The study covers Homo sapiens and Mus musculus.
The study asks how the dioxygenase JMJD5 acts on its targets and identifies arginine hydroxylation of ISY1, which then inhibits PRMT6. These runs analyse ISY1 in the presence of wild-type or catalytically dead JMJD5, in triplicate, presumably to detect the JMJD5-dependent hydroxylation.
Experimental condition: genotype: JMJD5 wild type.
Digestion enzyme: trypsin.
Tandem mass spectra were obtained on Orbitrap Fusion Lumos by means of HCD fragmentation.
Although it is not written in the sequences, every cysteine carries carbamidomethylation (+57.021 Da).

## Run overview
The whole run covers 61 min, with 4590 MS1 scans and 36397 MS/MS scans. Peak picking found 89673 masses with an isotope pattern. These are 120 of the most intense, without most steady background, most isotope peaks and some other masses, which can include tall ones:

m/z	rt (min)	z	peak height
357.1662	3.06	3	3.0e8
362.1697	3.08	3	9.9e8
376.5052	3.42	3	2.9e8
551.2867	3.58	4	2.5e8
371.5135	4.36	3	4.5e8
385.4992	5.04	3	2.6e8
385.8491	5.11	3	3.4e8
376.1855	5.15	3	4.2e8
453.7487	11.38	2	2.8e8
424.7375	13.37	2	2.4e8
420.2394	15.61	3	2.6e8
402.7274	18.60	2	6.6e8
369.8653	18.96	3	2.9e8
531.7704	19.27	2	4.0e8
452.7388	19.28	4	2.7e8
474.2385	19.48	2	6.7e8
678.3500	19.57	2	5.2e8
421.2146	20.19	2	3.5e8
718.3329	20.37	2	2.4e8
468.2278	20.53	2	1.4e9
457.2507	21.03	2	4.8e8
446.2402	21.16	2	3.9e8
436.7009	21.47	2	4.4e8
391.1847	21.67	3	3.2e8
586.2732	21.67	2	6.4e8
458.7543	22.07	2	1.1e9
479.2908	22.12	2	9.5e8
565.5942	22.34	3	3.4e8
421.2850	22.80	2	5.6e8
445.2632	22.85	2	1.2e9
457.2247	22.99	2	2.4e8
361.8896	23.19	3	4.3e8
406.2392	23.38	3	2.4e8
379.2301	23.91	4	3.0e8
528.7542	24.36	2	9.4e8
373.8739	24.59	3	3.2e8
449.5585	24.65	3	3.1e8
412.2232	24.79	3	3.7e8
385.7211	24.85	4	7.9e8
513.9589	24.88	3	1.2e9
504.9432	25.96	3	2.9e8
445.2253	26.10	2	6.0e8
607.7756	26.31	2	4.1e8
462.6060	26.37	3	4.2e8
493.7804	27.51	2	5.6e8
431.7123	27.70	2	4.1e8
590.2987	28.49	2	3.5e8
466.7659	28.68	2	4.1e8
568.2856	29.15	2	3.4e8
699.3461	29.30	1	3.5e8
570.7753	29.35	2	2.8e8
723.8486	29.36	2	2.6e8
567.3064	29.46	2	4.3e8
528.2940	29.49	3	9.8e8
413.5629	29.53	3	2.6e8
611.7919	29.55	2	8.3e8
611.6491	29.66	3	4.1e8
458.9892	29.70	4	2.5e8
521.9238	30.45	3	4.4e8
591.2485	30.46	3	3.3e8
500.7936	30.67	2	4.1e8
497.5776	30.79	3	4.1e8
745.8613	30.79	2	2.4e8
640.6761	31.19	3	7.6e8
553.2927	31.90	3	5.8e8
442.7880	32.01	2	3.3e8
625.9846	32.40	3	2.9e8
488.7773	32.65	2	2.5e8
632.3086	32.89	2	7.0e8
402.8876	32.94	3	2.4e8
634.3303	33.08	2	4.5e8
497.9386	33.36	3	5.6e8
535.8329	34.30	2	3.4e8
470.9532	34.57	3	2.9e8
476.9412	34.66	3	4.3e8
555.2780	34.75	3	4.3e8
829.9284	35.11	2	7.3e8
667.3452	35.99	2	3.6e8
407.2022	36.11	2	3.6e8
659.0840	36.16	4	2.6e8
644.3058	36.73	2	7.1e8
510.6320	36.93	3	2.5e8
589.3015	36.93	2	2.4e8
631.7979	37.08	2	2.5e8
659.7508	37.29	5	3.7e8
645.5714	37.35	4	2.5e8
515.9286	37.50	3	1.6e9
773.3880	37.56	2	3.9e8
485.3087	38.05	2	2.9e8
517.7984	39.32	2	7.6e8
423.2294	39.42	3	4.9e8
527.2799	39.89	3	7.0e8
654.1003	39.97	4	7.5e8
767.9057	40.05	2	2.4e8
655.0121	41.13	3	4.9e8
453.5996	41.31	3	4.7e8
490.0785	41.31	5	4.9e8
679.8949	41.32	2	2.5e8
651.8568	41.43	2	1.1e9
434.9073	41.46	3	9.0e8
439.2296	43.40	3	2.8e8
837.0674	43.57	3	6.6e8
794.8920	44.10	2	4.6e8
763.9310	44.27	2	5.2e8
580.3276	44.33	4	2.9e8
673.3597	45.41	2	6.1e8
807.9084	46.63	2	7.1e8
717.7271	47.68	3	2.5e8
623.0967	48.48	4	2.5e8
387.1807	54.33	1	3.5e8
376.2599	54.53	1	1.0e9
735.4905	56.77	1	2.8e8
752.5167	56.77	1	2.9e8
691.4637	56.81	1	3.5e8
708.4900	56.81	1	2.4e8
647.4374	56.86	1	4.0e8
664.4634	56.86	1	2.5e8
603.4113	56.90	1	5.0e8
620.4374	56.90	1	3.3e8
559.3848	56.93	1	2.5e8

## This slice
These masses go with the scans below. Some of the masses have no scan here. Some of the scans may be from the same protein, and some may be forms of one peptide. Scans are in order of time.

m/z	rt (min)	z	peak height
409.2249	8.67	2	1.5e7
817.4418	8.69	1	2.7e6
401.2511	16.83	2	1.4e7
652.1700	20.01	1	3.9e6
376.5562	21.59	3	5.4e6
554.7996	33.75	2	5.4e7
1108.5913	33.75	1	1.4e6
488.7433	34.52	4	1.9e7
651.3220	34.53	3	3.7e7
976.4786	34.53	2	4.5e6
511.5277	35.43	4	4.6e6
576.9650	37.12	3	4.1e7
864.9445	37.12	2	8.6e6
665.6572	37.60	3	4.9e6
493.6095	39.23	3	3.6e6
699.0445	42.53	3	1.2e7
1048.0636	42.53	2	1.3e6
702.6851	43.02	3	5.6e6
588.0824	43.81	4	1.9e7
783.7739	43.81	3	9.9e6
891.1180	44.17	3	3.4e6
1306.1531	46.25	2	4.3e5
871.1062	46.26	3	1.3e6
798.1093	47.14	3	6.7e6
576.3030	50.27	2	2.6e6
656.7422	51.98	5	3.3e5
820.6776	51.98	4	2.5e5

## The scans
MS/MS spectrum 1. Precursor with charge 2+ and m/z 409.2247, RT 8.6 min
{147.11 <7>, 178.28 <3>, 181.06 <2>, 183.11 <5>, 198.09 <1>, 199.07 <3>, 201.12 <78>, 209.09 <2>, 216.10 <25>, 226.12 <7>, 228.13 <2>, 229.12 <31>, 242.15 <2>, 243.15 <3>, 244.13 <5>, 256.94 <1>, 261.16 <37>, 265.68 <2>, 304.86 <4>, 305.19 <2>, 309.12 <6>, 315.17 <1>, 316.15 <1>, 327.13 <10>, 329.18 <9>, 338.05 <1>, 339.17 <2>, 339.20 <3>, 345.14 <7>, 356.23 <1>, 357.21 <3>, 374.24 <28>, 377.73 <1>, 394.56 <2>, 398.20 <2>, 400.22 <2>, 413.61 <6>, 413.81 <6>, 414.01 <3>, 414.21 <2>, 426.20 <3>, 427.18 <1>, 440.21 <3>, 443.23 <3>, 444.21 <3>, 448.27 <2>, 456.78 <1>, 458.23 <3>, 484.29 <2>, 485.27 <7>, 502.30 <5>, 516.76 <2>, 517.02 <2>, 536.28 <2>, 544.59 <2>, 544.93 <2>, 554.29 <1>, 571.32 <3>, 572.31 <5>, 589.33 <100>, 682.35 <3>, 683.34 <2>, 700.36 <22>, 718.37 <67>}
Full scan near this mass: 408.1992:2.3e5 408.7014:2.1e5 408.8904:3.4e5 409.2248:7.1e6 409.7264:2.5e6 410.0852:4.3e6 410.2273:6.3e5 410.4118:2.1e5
Labelled peaks: y1 (147.11), y2 (261.16), y3 (374.24), y4 (502.30), y5 (589.33), y6 (718.37), b2 (229.12), b3 (316.15), b4 (444.21), y2-H2O (243.15), y2-NH3 (244.13), y3-H2O (356.23), y3-NH3 (357.21), y4-H2O (484.29), y4-NH3 (485.27), y5-H2O (571.32), y5-NH3 (572.31), y6-H2O (700.36), b4-H2O (426.20), b4-NH3 (427.18), a2 (201.12), parent-H2O++ (400.22), internal SQ-H2O (198.09), internal SQ (216.10), internal LN (228.13), internal QL (242.15), internal ESQ-H2O (327.13), internal SQL (329.18), internal ESQ (345.14), internal SQLN (443.23), internal ESQL (458.23)
Top hit: VESQLNK
Estimated confidence: very strong, 99%

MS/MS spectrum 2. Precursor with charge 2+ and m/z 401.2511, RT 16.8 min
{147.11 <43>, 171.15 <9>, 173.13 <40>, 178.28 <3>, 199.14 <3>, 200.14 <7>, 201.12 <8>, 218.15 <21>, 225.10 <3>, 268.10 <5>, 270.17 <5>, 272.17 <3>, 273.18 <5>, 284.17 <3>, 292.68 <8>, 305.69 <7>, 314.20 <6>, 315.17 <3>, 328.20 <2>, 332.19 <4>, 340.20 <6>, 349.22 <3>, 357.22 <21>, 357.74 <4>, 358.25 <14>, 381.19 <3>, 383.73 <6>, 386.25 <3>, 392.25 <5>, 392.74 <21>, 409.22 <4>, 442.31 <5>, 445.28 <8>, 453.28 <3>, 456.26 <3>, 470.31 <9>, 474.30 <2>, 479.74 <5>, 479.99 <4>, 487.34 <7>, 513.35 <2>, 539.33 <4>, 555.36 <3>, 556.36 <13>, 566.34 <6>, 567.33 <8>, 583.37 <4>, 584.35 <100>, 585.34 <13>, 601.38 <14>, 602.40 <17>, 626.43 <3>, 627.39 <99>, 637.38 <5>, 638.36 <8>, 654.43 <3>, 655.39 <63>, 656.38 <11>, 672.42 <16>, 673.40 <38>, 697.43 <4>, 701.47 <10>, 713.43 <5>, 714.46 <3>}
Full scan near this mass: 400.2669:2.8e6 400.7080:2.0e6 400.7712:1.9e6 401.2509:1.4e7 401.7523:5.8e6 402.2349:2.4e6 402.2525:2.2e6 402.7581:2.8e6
Labelled peaks: y1 (147.11), y2 (218.15), y3 (332.19), y4 (445.28), y5 (601.38), y6 (714.46), y6++ (357.74), b2 (201.12), b3 (357.22), b4 (470.31), b5 (584.35), b5++ (292.68), b6 (655.39), b6++ (328.20), y2-H2O (200.14), y3-NH3 (315.17), y6-NH3 (697.43), y6-NH3++ (349.22), b3-NH3 (340.20), b4-NH3 (453.28), b5-H2O (566.34), b5-NH3 (567.33), b5-NH3++ (284.17), b6-H2O (637.38), b6-NH3 (638.36), a2 (173.13), a4 (442.31), a5 (556.36), a6 (627.39), parent-H2O++ (392.25), parent-NH3++ (392.74)
Top hit: SLRLNAK
Estimated confidence: very strong, 99%

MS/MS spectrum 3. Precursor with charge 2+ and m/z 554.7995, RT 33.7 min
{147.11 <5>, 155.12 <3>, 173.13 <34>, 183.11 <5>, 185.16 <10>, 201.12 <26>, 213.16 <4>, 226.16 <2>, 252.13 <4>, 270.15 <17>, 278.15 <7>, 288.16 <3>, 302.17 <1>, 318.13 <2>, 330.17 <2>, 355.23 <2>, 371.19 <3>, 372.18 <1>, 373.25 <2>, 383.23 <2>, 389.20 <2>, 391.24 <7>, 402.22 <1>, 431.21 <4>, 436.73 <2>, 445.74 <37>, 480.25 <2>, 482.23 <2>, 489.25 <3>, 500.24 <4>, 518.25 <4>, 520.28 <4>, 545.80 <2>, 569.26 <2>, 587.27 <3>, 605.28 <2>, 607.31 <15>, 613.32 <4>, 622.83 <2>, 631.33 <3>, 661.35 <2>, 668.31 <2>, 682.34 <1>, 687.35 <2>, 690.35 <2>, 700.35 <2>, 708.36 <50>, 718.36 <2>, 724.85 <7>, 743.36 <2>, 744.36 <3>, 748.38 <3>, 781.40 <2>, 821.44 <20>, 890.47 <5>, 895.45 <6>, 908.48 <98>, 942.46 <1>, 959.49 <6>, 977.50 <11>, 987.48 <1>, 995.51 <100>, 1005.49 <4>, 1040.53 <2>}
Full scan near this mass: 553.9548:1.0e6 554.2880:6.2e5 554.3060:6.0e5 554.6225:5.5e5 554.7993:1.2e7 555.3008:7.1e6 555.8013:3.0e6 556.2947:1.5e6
Labelled peaks: y1 (147.11), y2 (278.15), y3 (391.24), y4 (520.28), y5 (607.31), y6 (708.36), y7 (821.44), y8 (908.48), y9 (995.51), b2 (201.12), b3 (288.16), b7 (718.36), y6-H2O (690.35), y7-H2O++ (402.22), y8-H2O (890.47), y8-H2O++ (445.74), y9-H2O (977.50), y9-H2O++ (489.25), b2-H2O (183.11), b3-H2O (270.15), b4-H2O (383.23), b7-H2O (700.35), a2 (173.13), parent-H2O++ (545.80), internal SLT (302.17), internal TSE (318.13), internal SEI (330.17), internal SSLT (389.20), internal LTSE (431.21)
Top hit: ISSLTSEIMK
Estimated confidence: very strong, 99%

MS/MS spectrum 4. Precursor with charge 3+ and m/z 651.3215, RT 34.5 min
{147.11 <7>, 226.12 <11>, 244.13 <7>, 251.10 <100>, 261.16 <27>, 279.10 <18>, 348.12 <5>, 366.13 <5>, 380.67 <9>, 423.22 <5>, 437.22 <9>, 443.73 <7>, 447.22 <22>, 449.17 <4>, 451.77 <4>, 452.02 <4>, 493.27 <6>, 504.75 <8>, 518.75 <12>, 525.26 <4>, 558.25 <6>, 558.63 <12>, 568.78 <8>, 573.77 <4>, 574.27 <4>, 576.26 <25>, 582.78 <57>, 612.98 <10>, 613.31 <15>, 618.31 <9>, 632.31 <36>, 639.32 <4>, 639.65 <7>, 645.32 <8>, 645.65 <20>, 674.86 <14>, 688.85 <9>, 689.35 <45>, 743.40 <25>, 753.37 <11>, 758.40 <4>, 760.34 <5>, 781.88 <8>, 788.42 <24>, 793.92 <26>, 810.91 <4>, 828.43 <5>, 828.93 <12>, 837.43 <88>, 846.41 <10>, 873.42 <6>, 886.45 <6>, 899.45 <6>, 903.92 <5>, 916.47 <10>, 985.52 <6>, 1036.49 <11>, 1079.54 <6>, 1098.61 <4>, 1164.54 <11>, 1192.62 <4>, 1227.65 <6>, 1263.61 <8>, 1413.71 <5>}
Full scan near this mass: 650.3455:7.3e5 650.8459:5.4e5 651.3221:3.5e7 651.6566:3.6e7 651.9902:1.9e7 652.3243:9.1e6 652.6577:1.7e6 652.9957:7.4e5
Labelled peaks: y1 (147.11), y2 (261.16), y4 (447.22), y5 (576.26), y6 (689.35), y7 (788.42), y8 (916.47), y9 (1079.54), y10 (1192.62), y11++ (674.86), y12++ (743.40), y13++ (793.92), y14++ (837.43), y14+++ (558.63), y15+++ (612.98), b2 (279.10), b3 (366.13), b6 (760.34), b6++ (380.67), b7 (873.42), b7++ (437.22), b8 (1036.49), b8++ (518.75), b9 (1164.54), b9++ (582.78), b10 (1263.61), b10++ (632.31), b11++ (688.85), b12++ (753.37), b13++ (781.88), b14++ (846.41), y2-NH3 (244.13), y5-H2O (558.25), y8-NH3 (899.45), y14-H2O++ (828.43), y14-NH3++ (828.93), b3-H2O (348.12), b4-H2O (449.17), b9-H2O++ (573.77), b9-NH3++ (574.27), a2 (251.10), parent-H2O+++ (645.32), parent-NH3+++ (645.65), y15+++ 13C (613.31)
Top hit: DYSTHRLYQVLEGENK
Estimated confidence: very strong, 99%

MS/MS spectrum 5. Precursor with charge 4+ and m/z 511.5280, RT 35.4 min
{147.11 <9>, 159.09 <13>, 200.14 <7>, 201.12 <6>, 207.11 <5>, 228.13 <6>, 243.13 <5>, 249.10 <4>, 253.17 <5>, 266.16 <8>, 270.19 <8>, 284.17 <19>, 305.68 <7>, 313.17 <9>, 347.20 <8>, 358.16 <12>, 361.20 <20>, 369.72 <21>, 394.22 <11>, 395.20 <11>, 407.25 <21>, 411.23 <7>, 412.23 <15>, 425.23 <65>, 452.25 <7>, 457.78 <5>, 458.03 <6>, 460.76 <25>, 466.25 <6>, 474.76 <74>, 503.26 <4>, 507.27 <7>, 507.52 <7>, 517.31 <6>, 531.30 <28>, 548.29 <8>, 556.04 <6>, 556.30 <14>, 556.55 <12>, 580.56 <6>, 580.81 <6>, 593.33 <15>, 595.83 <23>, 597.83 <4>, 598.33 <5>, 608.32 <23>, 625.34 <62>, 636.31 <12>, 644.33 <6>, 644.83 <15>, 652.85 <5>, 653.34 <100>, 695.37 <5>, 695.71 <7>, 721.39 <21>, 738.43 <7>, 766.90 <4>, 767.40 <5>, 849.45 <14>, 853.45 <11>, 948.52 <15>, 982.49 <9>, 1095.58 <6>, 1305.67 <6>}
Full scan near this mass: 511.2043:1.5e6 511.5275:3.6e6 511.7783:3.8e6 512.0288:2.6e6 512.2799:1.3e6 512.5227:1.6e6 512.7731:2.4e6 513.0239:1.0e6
Labelled peaks: y1 (147.11), y2 (284.17), y3 (412.23), y5 (625.34), y5++ (313.17), y6 (738.43), y6++ (369.72), y7 (853.45), y8 (982.49), y9 (1095.58), y9++ (548.29), y10++ (597.83), b2 (270.19), b3 (407.25), b4 (593.33), b5 (721.39), b5++ (361.20), b6 (849.45), b6++ (425.23), b7 (948.52), b7++ (474.76), b8++ (531.30), b9++ (595.83), b10 (1305.67), b10++ (653.34), b12++ (766.90), y2-H2O (266.16), y3-H2O (394.22), y3-NH3 (395.20), y5-NH3 (608.32), y11-H2O++ (652.85), b2-NH3 (253.17), b7-NH3++ (466.25), b10-H2O++ (644.33), b10-NH3++ (644.83), parent-NH3++++ (507.27), internal QV-CO (200.14), internal QV (228.13), internal LE (243.13), internal LED (358.16), W immonium (159.09), parent-NH3++++ 13C (507.52), y10++ 13C (598.33), b12++ 13C (767.40)
Top hit: LRHWQQVLEDINVQHK
Estimated confidence: very strong, 99%

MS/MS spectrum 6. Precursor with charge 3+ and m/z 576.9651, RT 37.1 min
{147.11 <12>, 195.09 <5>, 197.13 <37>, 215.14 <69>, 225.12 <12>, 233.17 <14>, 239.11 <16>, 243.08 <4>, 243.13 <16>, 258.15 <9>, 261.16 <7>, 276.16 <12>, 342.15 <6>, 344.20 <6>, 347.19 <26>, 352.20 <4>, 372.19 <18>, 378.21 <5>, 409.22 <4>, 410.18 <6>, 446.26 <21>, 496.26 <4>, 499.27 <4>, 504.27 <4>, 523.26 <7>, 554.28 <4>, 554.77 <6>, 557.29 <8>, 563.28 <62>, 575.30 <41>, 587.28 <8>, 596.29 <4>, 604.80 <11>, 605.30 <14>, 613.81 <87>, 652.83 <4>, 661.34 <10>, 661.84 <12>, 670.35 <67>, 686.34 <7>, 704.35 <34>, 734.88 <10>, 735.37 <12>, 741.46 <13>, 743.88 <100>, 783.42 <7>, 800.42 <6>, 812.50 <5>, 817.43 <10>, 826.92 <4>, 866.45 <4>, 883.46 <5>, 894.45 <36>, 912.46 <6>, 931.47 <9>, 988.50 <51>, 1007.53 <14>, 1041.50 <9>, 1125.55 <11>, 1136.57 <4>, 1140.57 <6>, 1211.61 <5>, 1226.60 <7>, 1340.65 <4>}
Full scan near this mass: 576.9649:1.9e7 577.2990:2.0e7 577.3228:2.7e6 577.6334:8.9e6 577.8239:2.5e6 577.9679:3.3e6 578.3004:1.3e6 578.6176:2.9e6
Labelled peaks: y1 (147.11), y2 (276.16), y3 (347.19), y4 (446.26), y5 (575.30), y6 (704.35), y7 (817.43), y7++ (409.22), y8 (931.47), y9 (988.50), y10 (1125.55), y10++ (563.28), y11 (1226.60), y11++ (613.81), y12++ (670.35), y13++ (743.88), y13+++ (496.26), y14++ (800.42), b2 (243.13), b8 (912.46), y2-H2O (258.15), y5-H2O (557.29), y6-H2O (686.34), y10-H2O++ (554.28), y10-NH3++ (554.77), y11-H2O++ (604.80), y11-NH3++ (605.30), y12-H2O++ (661.34), y12-NH3++ (661.84), y13-H2O++ (734.88), y13-NH3++ (735.37), b2-H2O (225.12), b3-H2O (372.19), b8-H2O (894.45), b9-H2O (1007.53), b9-H2O++ (504.27), b10-H2O (1136.57), a2 (215.14), internal HG (195.09), internal LF-CO (233.17), internal TH (239.11), internal LF (261.16), internal LTH (352.20), internal THGN (410.18), internal FLTH (499.27)
Top hit: ELFLTHGNLEEVAEK
Estimated confidence: very strong, 99%

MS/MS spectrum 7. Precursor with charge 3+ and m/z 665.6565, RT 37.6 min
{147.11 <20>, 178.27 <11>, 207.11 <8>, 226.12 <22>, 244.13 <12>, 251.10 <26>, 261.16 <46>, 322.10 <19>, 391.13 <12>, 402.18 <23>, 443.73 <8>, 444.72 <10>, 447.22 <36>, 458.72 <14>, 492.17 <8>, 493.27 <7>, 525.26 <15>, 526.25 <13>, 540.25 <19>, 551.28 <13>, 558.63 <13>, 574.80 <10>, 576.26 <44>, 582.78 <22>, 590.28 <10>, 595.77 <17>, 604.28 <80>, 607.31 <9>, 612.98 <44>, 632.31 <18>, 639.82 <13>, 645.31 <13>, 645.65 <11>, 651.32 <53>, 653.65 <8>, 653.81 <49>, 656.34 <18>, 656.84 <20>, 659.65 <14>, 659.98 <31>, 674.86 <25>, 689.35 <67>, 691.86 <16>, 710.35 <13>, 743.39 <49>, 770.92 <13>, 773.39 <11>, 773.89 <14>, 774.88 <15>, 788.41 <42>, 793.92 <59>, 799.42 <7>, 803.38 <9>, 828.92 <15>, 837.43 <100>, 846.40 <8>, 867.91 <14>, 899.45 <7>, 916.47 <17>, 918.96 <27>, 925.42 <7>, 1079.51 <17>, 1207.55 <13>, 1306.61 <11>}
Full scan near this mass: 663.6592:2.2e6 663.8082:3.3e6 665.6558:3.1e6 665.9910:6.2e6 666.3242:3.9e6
Relative to scan 4, the neutral mass is about 43.01 Da heavier. The peaks in common include that scan's y7, y8, y11++, y12++, y13++, y14++, y14+++ and y15+++. Shifted by that mass, divided by the ion's charge: scan 4's b2 to 322.10, b6++ to 402.18, b7++ to 458.72, b8++ to 540.25, b9 to 1207.55.
Labelled peaks: y1 (147.11), y2 (261.16), y4 (447.22), y5 (576.26), y6 (689.35), y7 (788.41), y8 (916.47), y11++ (674.86), y12++ (743.39), y13++ (793.92), y14++ (837.43), y14+++ (558.63), y15++ (918.96), y15+++ (612.98), b2 (322.10), b6++ (402.18), b7++ (458.72), b8++ (540.25), b9 (1207.55), b9++ (604.28), b10 (1306.61), b10++ (653.81), b11++ (710.35), b12++ (774.88), b13++ (803.38), b14++ (867.91), y2-NH3 (244.13), y8-NH3 (899.45), y14-NH3++ (828.92), b3-H2O (391.13), b4-H2O (492.17), b9-NH3++ (595.77), b10-NH3++ (645.31), parent-H2O+++ (659.65), parent-NH3+++ (659.98), internal YS (251.10)
Top hit: [+43.0058]-DYSTHRLYQVLEGENK
Estimated confidence: moderate, 80%

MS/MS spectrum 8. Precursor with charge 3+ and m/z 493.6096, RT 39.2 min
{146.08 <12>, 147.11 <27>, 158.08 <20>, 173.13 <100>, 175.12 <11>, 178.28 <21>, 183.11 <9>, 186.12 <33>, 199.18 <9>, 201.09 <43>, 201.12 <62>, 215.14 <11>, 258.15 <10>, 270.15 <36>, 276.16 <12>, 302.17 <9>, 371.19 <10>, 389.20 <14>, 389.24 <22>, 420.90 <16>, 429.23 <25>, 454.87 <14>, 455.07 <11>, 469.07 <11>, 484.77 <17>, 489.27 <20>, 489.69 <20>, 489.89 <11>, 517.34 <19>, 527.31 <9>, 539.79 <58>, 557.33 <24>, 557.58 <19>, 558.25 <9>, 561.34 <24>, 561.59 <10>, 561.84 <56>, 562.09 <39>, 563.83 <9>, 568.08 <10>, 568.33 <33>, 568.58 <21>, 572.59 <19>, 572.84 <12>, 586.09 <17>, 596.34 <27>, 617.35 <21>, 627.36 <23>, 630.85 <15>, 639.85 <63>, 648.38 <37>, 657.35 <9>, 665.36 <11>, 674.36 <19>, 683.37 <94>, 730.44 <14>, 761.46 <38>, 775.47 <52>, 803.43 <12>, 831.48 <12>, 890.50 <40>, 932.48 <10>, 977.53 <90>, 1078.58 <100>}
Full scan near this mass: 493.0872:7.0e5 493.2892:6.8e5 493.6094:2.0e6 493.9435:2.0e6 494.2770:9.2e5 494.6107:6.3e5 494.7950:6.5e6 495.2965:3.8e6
Relative to scan 3, the neutral mass is about 370.22 Da heavier. Shared peaks include scan 3's b2 and y1. Shifted by that mass: that scan's y2 to 648.38 (y5 here), y3 to 761.46 (y6 here), y4 to 890.50 (y7 here), y5 to 977.53 (y8 here), y6 to 1078.58 (y9 here).
Labelled peaks: y1 (147.11), y2 (276.16), y3 (389.24), y4 (517.34), y5 (648.38), y6 (761.46), y7 (890.50), y8 (977.53), y8++ (489.27), y9 (1078.58), y9++ (539.79), y10++ (596.34), y11++ (639.85), y12++ (683.37), b2 (201.12), y2-H2O (258.15), y11-H2O++ (630.85), y12-H2O++ (674.36), b2-H2O (183.11), b3-H2O (270.15), a2 (173.13), internal LT (215.14), internal SLT (302.17), internal SSLT (389.20)
Top hit: ISSLTSEIMKLEK
Estimated confidence: very strong, 99%

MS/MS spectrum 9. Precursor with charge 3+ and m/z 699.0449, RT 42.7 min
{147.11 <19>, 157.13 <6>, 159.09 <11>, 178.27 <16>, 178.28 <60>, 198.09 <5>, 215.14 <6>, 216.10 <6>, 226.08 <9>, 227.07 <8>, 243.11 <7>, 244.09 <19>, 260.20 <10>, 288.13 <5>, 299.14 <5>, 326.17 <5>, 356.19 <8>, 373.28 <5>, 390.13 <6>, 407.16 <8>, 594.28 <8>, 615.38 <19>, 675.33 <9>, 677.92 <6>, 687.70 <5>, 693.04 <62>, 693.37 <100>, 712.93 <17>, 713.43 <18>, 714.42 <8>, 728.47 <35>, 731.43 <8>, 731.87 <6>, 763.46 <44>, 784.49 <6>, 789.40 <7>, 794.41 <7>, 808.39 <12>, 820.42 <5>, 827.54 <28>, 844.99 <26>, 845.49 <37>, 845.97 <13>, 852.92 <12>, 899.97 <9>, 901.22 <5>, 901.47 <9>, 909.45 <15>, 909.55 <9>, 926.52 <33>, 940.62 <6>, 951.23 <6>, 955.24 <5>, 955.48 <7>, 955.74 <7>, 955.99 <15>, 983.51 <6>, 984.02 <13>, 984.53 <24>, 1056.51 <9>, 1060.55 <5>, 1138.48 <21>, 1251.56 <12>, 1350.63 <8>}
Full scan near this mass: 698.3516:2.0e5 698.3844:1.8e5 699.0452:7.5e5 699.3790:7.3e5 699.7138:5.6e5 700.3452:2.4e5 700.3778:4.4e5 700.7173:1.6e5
Labelled peaks: y1 (147.11), y2 (260.20), y3 (373.28), y5 (615.38), y6 (728.47), y7 (827.54), y8 (940.62), y12++ (712.93), y13++ (763.46), y14++ (844.99), y15++ (926.52), b2 (244.09), b3 (407.16), b2-H2O (226.08), b2-NH3 (227.07), b3-NH3 (390.13), b9-NH3 (1138.48), b10-NH3 (1251.56), b11-NH3 (1350.63), b11-H2O++ (675.33), b12-H2O++ (731.87), b14-H2O++ (852.92), a2 (216.10), parent-H2O+++ (693.04), parent-NH3+++ (693.37), internal NQ (243.11), internal LNQ (356.19), y12++ 13C (713.43), y14++ 13C (845.49)
Top hit: QDYYTARQELVLNQLIK
Estimated confidence: very strong, 99%

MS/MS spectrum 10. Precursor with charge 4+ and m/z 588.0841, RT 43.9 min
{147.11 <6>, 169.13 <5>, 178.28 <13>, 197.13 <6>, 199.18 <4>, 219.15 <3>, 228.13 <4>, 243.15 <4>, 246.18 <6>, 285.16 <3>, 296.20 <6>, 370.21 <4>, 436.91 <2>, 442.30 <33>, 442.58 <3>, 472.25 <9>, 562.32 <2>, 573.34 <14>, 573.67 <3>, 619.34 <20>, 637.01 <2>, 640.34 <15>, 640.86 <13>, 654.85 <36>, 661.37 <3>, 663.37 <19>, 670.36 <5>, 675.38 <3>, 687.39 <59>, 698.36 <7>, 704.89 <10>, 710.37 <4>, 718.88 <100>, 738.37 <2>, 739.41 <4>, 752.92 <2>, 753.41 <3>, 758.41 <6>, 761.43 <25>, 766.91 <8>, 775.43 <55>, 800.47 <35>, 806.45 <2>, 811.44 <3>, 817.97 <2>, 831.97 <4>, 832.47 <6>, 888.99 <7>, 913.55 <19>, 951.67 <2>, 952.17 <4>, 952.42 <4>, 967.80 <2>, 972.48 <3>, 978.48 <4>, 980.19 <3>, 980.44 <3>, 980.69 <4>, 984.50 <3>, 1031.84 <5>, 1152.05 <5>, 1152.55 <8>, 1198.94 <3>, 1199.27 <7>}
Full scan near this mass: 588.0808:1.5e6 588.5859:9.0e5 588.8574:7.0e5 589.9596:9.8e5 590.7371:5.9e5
Labelled peaks: y1 (147.11), y2 (246.18), y4 (442.30), y5 (573.34), y6 (687.39), y7 (800.47), y8 (913.55), b4 (472.25), b5++ (285.16), b6 (640.34), b7 (739.41), b7++ (370.21), b10++ (562.32), b11++ (619.34), b12++ (654.85), b12+++ (436.91), b13++ (718.88), b14++ (775.43), b15++ (831.97), b16++ (888.99), y6-NH3 (670.36), b13-NH3++ (710.37), b14-NH3++ (766.91), internal PV-CO (169.13), internal PV (197.13), internal LN (228.13), internal PVV (296.20), b15++ 13C (832.47)
Top hit: DRSLPAVVRENAQLLNMPVVK
Estimated confidence: very strong, 99%

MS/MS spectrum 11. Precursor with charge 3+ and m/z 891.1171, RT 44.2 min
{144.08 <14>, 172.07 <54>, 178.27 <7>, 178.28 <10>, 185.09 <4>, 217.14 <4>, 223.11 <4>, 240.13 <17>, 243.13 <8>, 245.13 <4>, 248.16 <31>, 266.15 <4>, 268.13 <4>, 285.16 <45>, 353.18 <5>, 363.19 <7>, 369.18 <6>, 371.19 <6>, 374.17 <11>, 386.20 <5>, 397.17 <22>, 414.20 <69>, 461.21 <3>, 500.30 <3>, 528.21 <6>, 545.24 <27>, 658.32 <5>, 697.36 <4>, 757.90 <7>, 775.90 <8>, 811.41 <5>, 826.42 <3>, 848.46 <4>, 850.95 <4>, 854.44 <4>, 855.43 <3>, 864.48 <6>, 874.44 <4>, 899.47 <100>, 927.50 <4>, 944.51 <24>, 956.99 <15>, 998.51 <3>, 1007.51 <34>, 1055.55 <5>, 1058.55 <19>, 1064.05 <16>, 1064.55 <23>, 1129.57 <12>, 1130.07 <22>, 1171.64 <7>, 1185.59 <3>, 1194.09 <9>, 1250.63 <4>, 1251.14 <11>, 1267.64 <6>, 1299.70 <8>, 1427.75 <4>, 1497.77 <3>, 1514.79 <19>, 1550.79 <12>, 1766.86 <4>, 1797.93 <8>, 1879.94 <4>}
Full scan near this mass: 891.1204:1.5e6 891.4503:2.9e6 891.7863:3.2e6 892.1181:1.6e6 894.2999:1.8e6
Labelled peaks: y2 (248.16), y3 (363.19), y8 (944.51), y9 (1058.55), y10 (1171.64), y11 (1299.70), y12 (1427.75), y13 (1514.79), y13++ (757.90), y15++ (850.95), y16 (1797.93), y16++ (899.47), y17++ (956.99), y18++ (1007.51), y19++ (1064.05), y20++ (1129.57), y21++ (1194.09), y22++ (1250.63), b1 (172.07), b2 (285.16), b3 (414.20), b4 (545.24), b5 (658.32), y8-NH3 (927.50), y13-NH3 (1497.77), y18-H2O++ (998.51), y19-NH3++ (1055.55), y21-NH3++ (1185.59), b2-NH3 (268.13), b3-NH3 (397.17), b4-NH3 (528.21), a1 (144.08), a3 (386.20), internal PS (185.09), internal ML-CO (217.14), internal LE (243.13), internal ML (245.13), internal PSVS (371.19), internal LEM (374.17), internal MLTD (461.21), internal PRNTID (697.36), y19++ 13C (1064.55), y20++ 13C (1130.07), y22++ 13C (1251.14)
Top hit: [+43.0058]-QLEMLTDPSVSQQINPRNTIDTK
Estimated confidence: strong, 90%

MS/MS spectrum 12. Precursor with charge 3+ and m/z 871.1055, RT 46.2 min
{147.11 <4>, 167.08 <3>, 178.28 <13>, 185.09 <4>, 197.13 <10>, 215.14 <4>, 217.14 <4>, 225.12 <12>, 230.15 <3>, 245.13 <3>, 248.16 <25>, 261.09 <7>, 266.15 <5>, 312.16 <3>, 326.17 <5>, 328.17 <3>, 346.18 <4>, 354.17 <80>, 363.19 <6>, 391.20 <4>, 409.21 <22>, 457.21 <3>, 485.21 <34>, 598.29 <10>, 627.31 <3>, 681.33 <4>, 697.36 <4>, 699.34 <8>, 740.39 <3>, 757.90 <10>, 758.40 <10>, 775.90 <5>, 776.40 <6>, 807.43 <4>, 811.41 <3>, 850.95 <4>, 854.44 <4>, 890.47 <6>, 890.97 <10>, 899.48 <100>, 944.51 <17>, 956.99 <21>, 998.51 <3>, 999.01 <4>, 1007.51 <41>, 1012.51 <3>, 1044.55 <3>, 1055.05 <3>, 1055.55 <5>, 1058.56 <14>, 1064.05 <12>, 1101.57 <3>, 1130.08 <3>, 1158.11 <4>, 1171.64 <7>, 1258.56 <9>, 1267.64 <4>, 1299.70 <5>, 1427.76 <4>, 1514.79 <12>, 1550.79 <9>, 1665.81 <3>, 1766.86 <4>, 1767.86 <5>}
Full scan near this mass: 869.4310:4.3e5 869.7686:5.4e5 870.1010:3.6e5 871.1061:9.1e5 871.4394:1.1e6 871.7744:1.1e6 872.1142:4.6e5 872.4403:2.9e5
Relative to scan 11, this peptide measures about 60.03 Da lighter. Recurring here: that scan's y12, y13, y13++, y15++, y16++, y17++, y18++ and y19++. Shifted by that mass: scan 11's b2 to 225.12, b3 to 354.17, b4 to 485.21, b5 to 598.29.
Labelled peaks: y1 (147.11), y2 (248.16), y3 (363.19), y6++ (346.18), y8 (944.51), y9 (1058.56), y10 (1171.64), y11 (1299.70), y12 (1427.76), y13 (1514.79), y13++ (757.90), y14++ (807.43), y15++ (850.95), y16++ (899.48), y17++ (956.99), y18++ (1007.51), y19++ (1064.05), b2 (225.12), b3 (354.17), b4 (485.21), b5 (598.29), b6 (699.34), y2-H2O (230.15), y16-H2O++ (890.47), y16-NH3++ (890.97), y18-H2O++ (998.51), y18-NH3++ (999.01), y19-H2O++ (1055.05), y19-NH3++ (1055.55), b6-H2O (681.33), a2 (197.13), a3 (326.17), a4 (457.21), internal PS-H2O (167.08), internal PS (185.09), internal LT (215.14), internal ML-CO (217.14), internal ML (245.13), internal EM (261.09), internal PSVSQQ (627.31), internal PRNTID (697.36), y13++ 13C (758.40)
Top hit: [-17.0265]-QLEMLTDPSVSQQINPRNTIDTK
Estimated confidence: very strong, 99%

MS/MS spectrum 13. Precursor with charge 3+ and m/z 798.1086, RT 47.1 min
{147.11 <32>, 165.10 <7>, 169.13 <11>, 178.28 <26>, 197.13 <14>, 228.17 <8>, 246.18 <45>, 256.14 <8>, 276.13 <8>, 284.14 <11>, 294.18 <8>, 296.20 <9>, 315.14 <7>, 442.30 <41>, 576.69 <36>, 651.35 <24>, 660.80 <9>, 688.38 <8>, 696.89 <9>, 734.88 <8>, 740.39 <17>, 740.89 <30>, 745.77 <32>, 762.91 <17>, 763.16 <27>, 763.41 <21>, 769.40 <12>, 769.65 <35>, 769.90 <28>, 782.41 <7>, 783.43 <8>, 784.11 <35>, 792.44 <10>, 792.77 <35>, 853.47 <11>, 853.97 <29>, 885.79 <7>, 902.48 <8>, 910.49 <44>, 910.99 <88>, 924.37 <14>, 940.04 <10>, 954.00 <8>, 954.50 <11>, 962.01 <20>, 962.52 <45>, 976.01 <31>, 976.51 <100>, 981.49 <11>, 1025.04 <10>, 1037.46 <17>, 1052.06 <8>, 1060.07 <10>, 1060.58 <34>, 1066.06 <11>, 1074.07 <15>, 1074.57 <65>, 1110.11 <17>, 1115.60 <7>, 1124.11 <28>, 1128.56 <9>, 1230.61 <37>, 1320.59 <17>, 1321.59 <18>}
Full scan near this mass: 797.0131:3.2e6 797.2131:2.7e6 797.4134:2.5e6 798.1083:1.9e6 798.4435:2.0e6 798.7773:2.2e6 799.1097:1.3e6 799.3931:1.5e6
Labelled peaks: -
Top hit: unidentified

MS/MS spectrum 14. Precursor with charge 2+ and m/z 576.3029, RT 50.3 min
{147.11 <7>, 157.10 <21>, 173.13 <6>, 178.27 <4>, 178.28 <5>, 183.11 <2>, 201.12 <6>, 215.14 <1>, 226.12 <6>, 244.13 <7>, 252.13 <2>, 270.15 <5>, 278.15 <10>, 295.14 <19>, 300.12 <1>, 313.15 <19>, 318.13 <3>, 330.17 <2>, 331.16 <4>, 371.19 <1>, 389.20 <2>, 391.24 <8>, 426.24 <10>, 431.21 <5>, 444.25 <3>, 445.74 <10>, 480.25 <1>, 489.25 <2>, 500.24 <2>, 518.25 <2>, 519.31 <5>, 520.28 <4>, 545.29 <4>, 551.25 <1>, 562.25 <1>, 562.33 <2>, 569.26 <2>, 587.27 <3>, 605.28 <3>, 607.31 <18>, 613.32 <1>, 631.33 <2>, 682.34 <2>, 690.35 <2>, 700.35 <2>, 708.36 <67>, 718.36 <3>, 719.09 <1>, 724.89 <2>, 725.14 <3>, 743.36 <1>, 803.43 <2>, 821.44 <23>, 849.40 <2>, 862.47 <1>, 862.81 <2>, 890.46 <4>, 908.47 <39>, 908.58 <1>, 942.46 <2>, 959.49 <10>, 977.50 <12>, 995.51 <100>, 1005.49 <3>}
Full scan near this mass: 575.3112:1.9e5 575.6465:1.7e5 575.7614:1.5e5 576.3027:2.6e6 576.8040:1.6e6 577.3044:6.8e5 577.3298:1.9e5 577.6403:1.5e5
Against scan 3, this peptide measures about 43.01 Da heavier. Shared peaks include scan 3's y2, y3, y4, y5, y6, y7, y8 and y9. Shifted by that mass: that scan's b2 to 244.13, b3 to 331.16.
Labelled peaks: y1 (147.11), y2 (278.15), y3 (391.24), y4 (520.28), y5 (607.31), y6 (708.36), y7 (821.44), y8 (908.47), y9 (995.51), b1 (157.10), b2 (244.13), b3 (331.16), b4 (444.25), b5 (545.29), b9 (1005.49), y6-H2O (690.35), y7-H2O (803.43), y8-H2O (890.46), y8-H2O++ (445.74), y9-H2O (977.50), y9-H2O++ (489.25), b2-H2O (226.12), b3-H2O (313.15), b4-H2O (426.24), b7-H2O (743.36), internal SL-CO (173.13), internal SL-H2O (183.11), internal SL (201.12), internal LT (215.14), internal TSE-H2O (300.12), internal TSE (318.13), internal SEI (330.17), internal SSLT (389.20), internal LTSE (431.21)
Top hit: [+43.0058]-ISSLTSEIMK
Estimated confidence: moderate, 80%

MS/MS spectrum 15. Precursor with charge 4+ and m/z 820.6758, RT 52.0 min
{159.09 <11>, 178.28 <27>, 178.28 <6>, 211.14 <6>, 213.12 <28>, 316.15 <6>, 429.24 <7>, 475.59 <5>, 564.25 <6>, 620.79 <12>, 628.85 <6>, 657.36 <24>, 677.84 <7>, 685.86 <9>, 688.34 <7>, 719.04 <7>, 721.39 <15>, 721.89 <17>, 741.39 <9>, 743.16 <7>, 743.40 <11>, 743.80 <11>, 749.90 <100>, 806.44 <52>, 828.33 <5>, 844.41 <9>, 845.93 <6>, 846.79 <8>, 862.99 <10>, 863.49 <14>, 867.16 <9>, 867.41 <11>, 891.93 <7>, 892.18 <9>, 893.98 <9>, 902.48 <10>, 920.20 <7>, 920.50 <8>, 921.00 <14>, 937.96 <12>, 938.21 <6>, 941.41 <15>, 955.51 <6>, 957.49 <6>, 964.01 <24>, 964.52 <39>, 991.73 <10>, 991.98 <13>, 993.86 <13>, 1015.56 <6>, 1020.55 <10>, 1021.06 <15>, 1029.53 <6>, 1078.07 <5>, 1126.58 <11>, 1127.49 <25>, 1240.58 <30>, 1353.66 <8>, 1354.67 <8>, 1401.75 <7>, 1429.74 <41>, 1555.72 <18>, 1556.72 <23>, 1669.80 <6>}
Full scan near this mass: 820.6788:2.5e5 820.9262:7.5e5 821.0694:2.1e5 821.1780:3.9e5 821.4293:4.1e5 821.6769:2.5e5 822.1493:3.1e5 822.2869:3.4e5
Labelled peaks: y11++ (628.85), y12++ (657.36), y13++ (721.39), y14++ (749.90), y15++ (806.44), y16++ (862.99), y17++ (920.50), y18++ (964.01), y19++ (1020.55), y26+++ (964.52), b7 (828.33), b8 (941.41), b9 (1127.49), b9++ (564.25), b10 (1240.58), b10++ (620.79), b11 (1353.66), b13 (1555.72), y14-NH3++ (741.39), y18-NH3++ (955.51), internal LSD (316.15), internal LLSD (429.24), W immonium (159.09), y13++ 13C (721.89), y16++ 13C (863.49), y17++ 13C (921.00), y19++ 13C (1021.06), b11 13C (1354.67), b13 13C (1556.72)
Top hit: [+42.0106]-MQSTSNHLWLLSDILGQGATANVFRGRHK
Estimated confidence: strong, 90%

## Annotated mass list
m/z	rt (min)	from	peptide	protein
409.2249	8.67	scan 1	VESQLNK	HAUS3
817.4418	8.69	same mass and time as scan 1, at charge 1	VESQLNK	HAUS3
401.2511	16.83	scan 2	SLRLNAK	HAUS3
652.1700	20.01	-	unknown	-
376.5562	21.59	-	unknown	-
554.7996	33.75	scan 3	ISSLTSEIMK	HAUS3
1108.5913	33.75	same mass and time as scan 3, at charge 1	ISSLTSEIMK	HAUS3
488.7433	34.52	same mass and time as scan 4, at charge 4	DYSTHRLYQVLEGENK	HAUS3
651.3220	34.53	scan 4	DYSTHRLYQVLEGENK	HAUS3
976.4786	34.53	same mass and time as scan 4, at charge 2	DYSTHRLYQVLEGENK	HAUS3
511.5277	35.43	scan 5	LRHWQQVLEDINVQHK	MED28
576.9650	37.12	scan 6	ELFLTHGNLEEVAEK	HAUS3
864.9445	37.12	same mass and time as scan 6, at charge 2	ELFLTHGNLEEVAEK	HAUS3
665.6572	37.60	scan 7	[+43.0058]-DYSTHRLYQVLEGENK (uncertain)	HAUS3, if the peptide is right
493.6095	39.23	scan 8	ISSLTSEIMKLEK	HAUS3
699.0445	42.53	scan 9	QDYYTARQELVLNQLIK	HAUS3
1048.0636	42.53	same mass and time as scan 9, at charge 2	QDYYTARQELVLNQLIK	HAUS3
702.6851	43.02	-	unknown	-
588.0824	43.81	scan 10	DRSLPAVVRENAQLLNMPVVK	HAUS3
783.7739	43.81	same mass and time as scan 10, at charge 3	DRSLPAVVRENAQLLNMPVVK	HAUS3
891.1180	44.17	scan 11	[+43.0058]-QLEMLTDPSVSQQINPRNTIDTK	HAUS3
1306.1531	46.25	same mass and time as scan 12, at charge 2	[-17.0265]-QLEMLTDPSVSQQINPRNTIDTK	HAUS3
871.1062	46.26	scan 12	[-17.0265]-QLEMLTDPSVSQQINPRNTIDTK	HAUS3
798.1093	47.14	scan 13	unknown	-
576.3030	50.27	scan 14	[+43.0058]-ISSLTSEIMK (uncertain)	HAUS3, if the peptide is right
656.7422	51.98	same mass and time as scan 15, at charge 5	[+42.0106]-MQSTSNHLWLLSDILGQGATANVFRGRHK	TBK1
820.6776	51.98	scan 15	[+42.0106]-MQSTSNHLWLLSDILGQGATANVFRGRHK	TBK1

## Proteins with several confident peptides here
- Scans 1, 2, 3, 4, 6, 8, 9, 10, 11 and 12: 9 peptides of HAUS augmin-like complex subunit 3 (HAUS3, Q68CZ6). These scans cover residues 134-140, 314-326, 333-353, 363-379, 422-460, 463-477 and 535-541 of its 603 residues. Scans 7 and 14 may belong here too.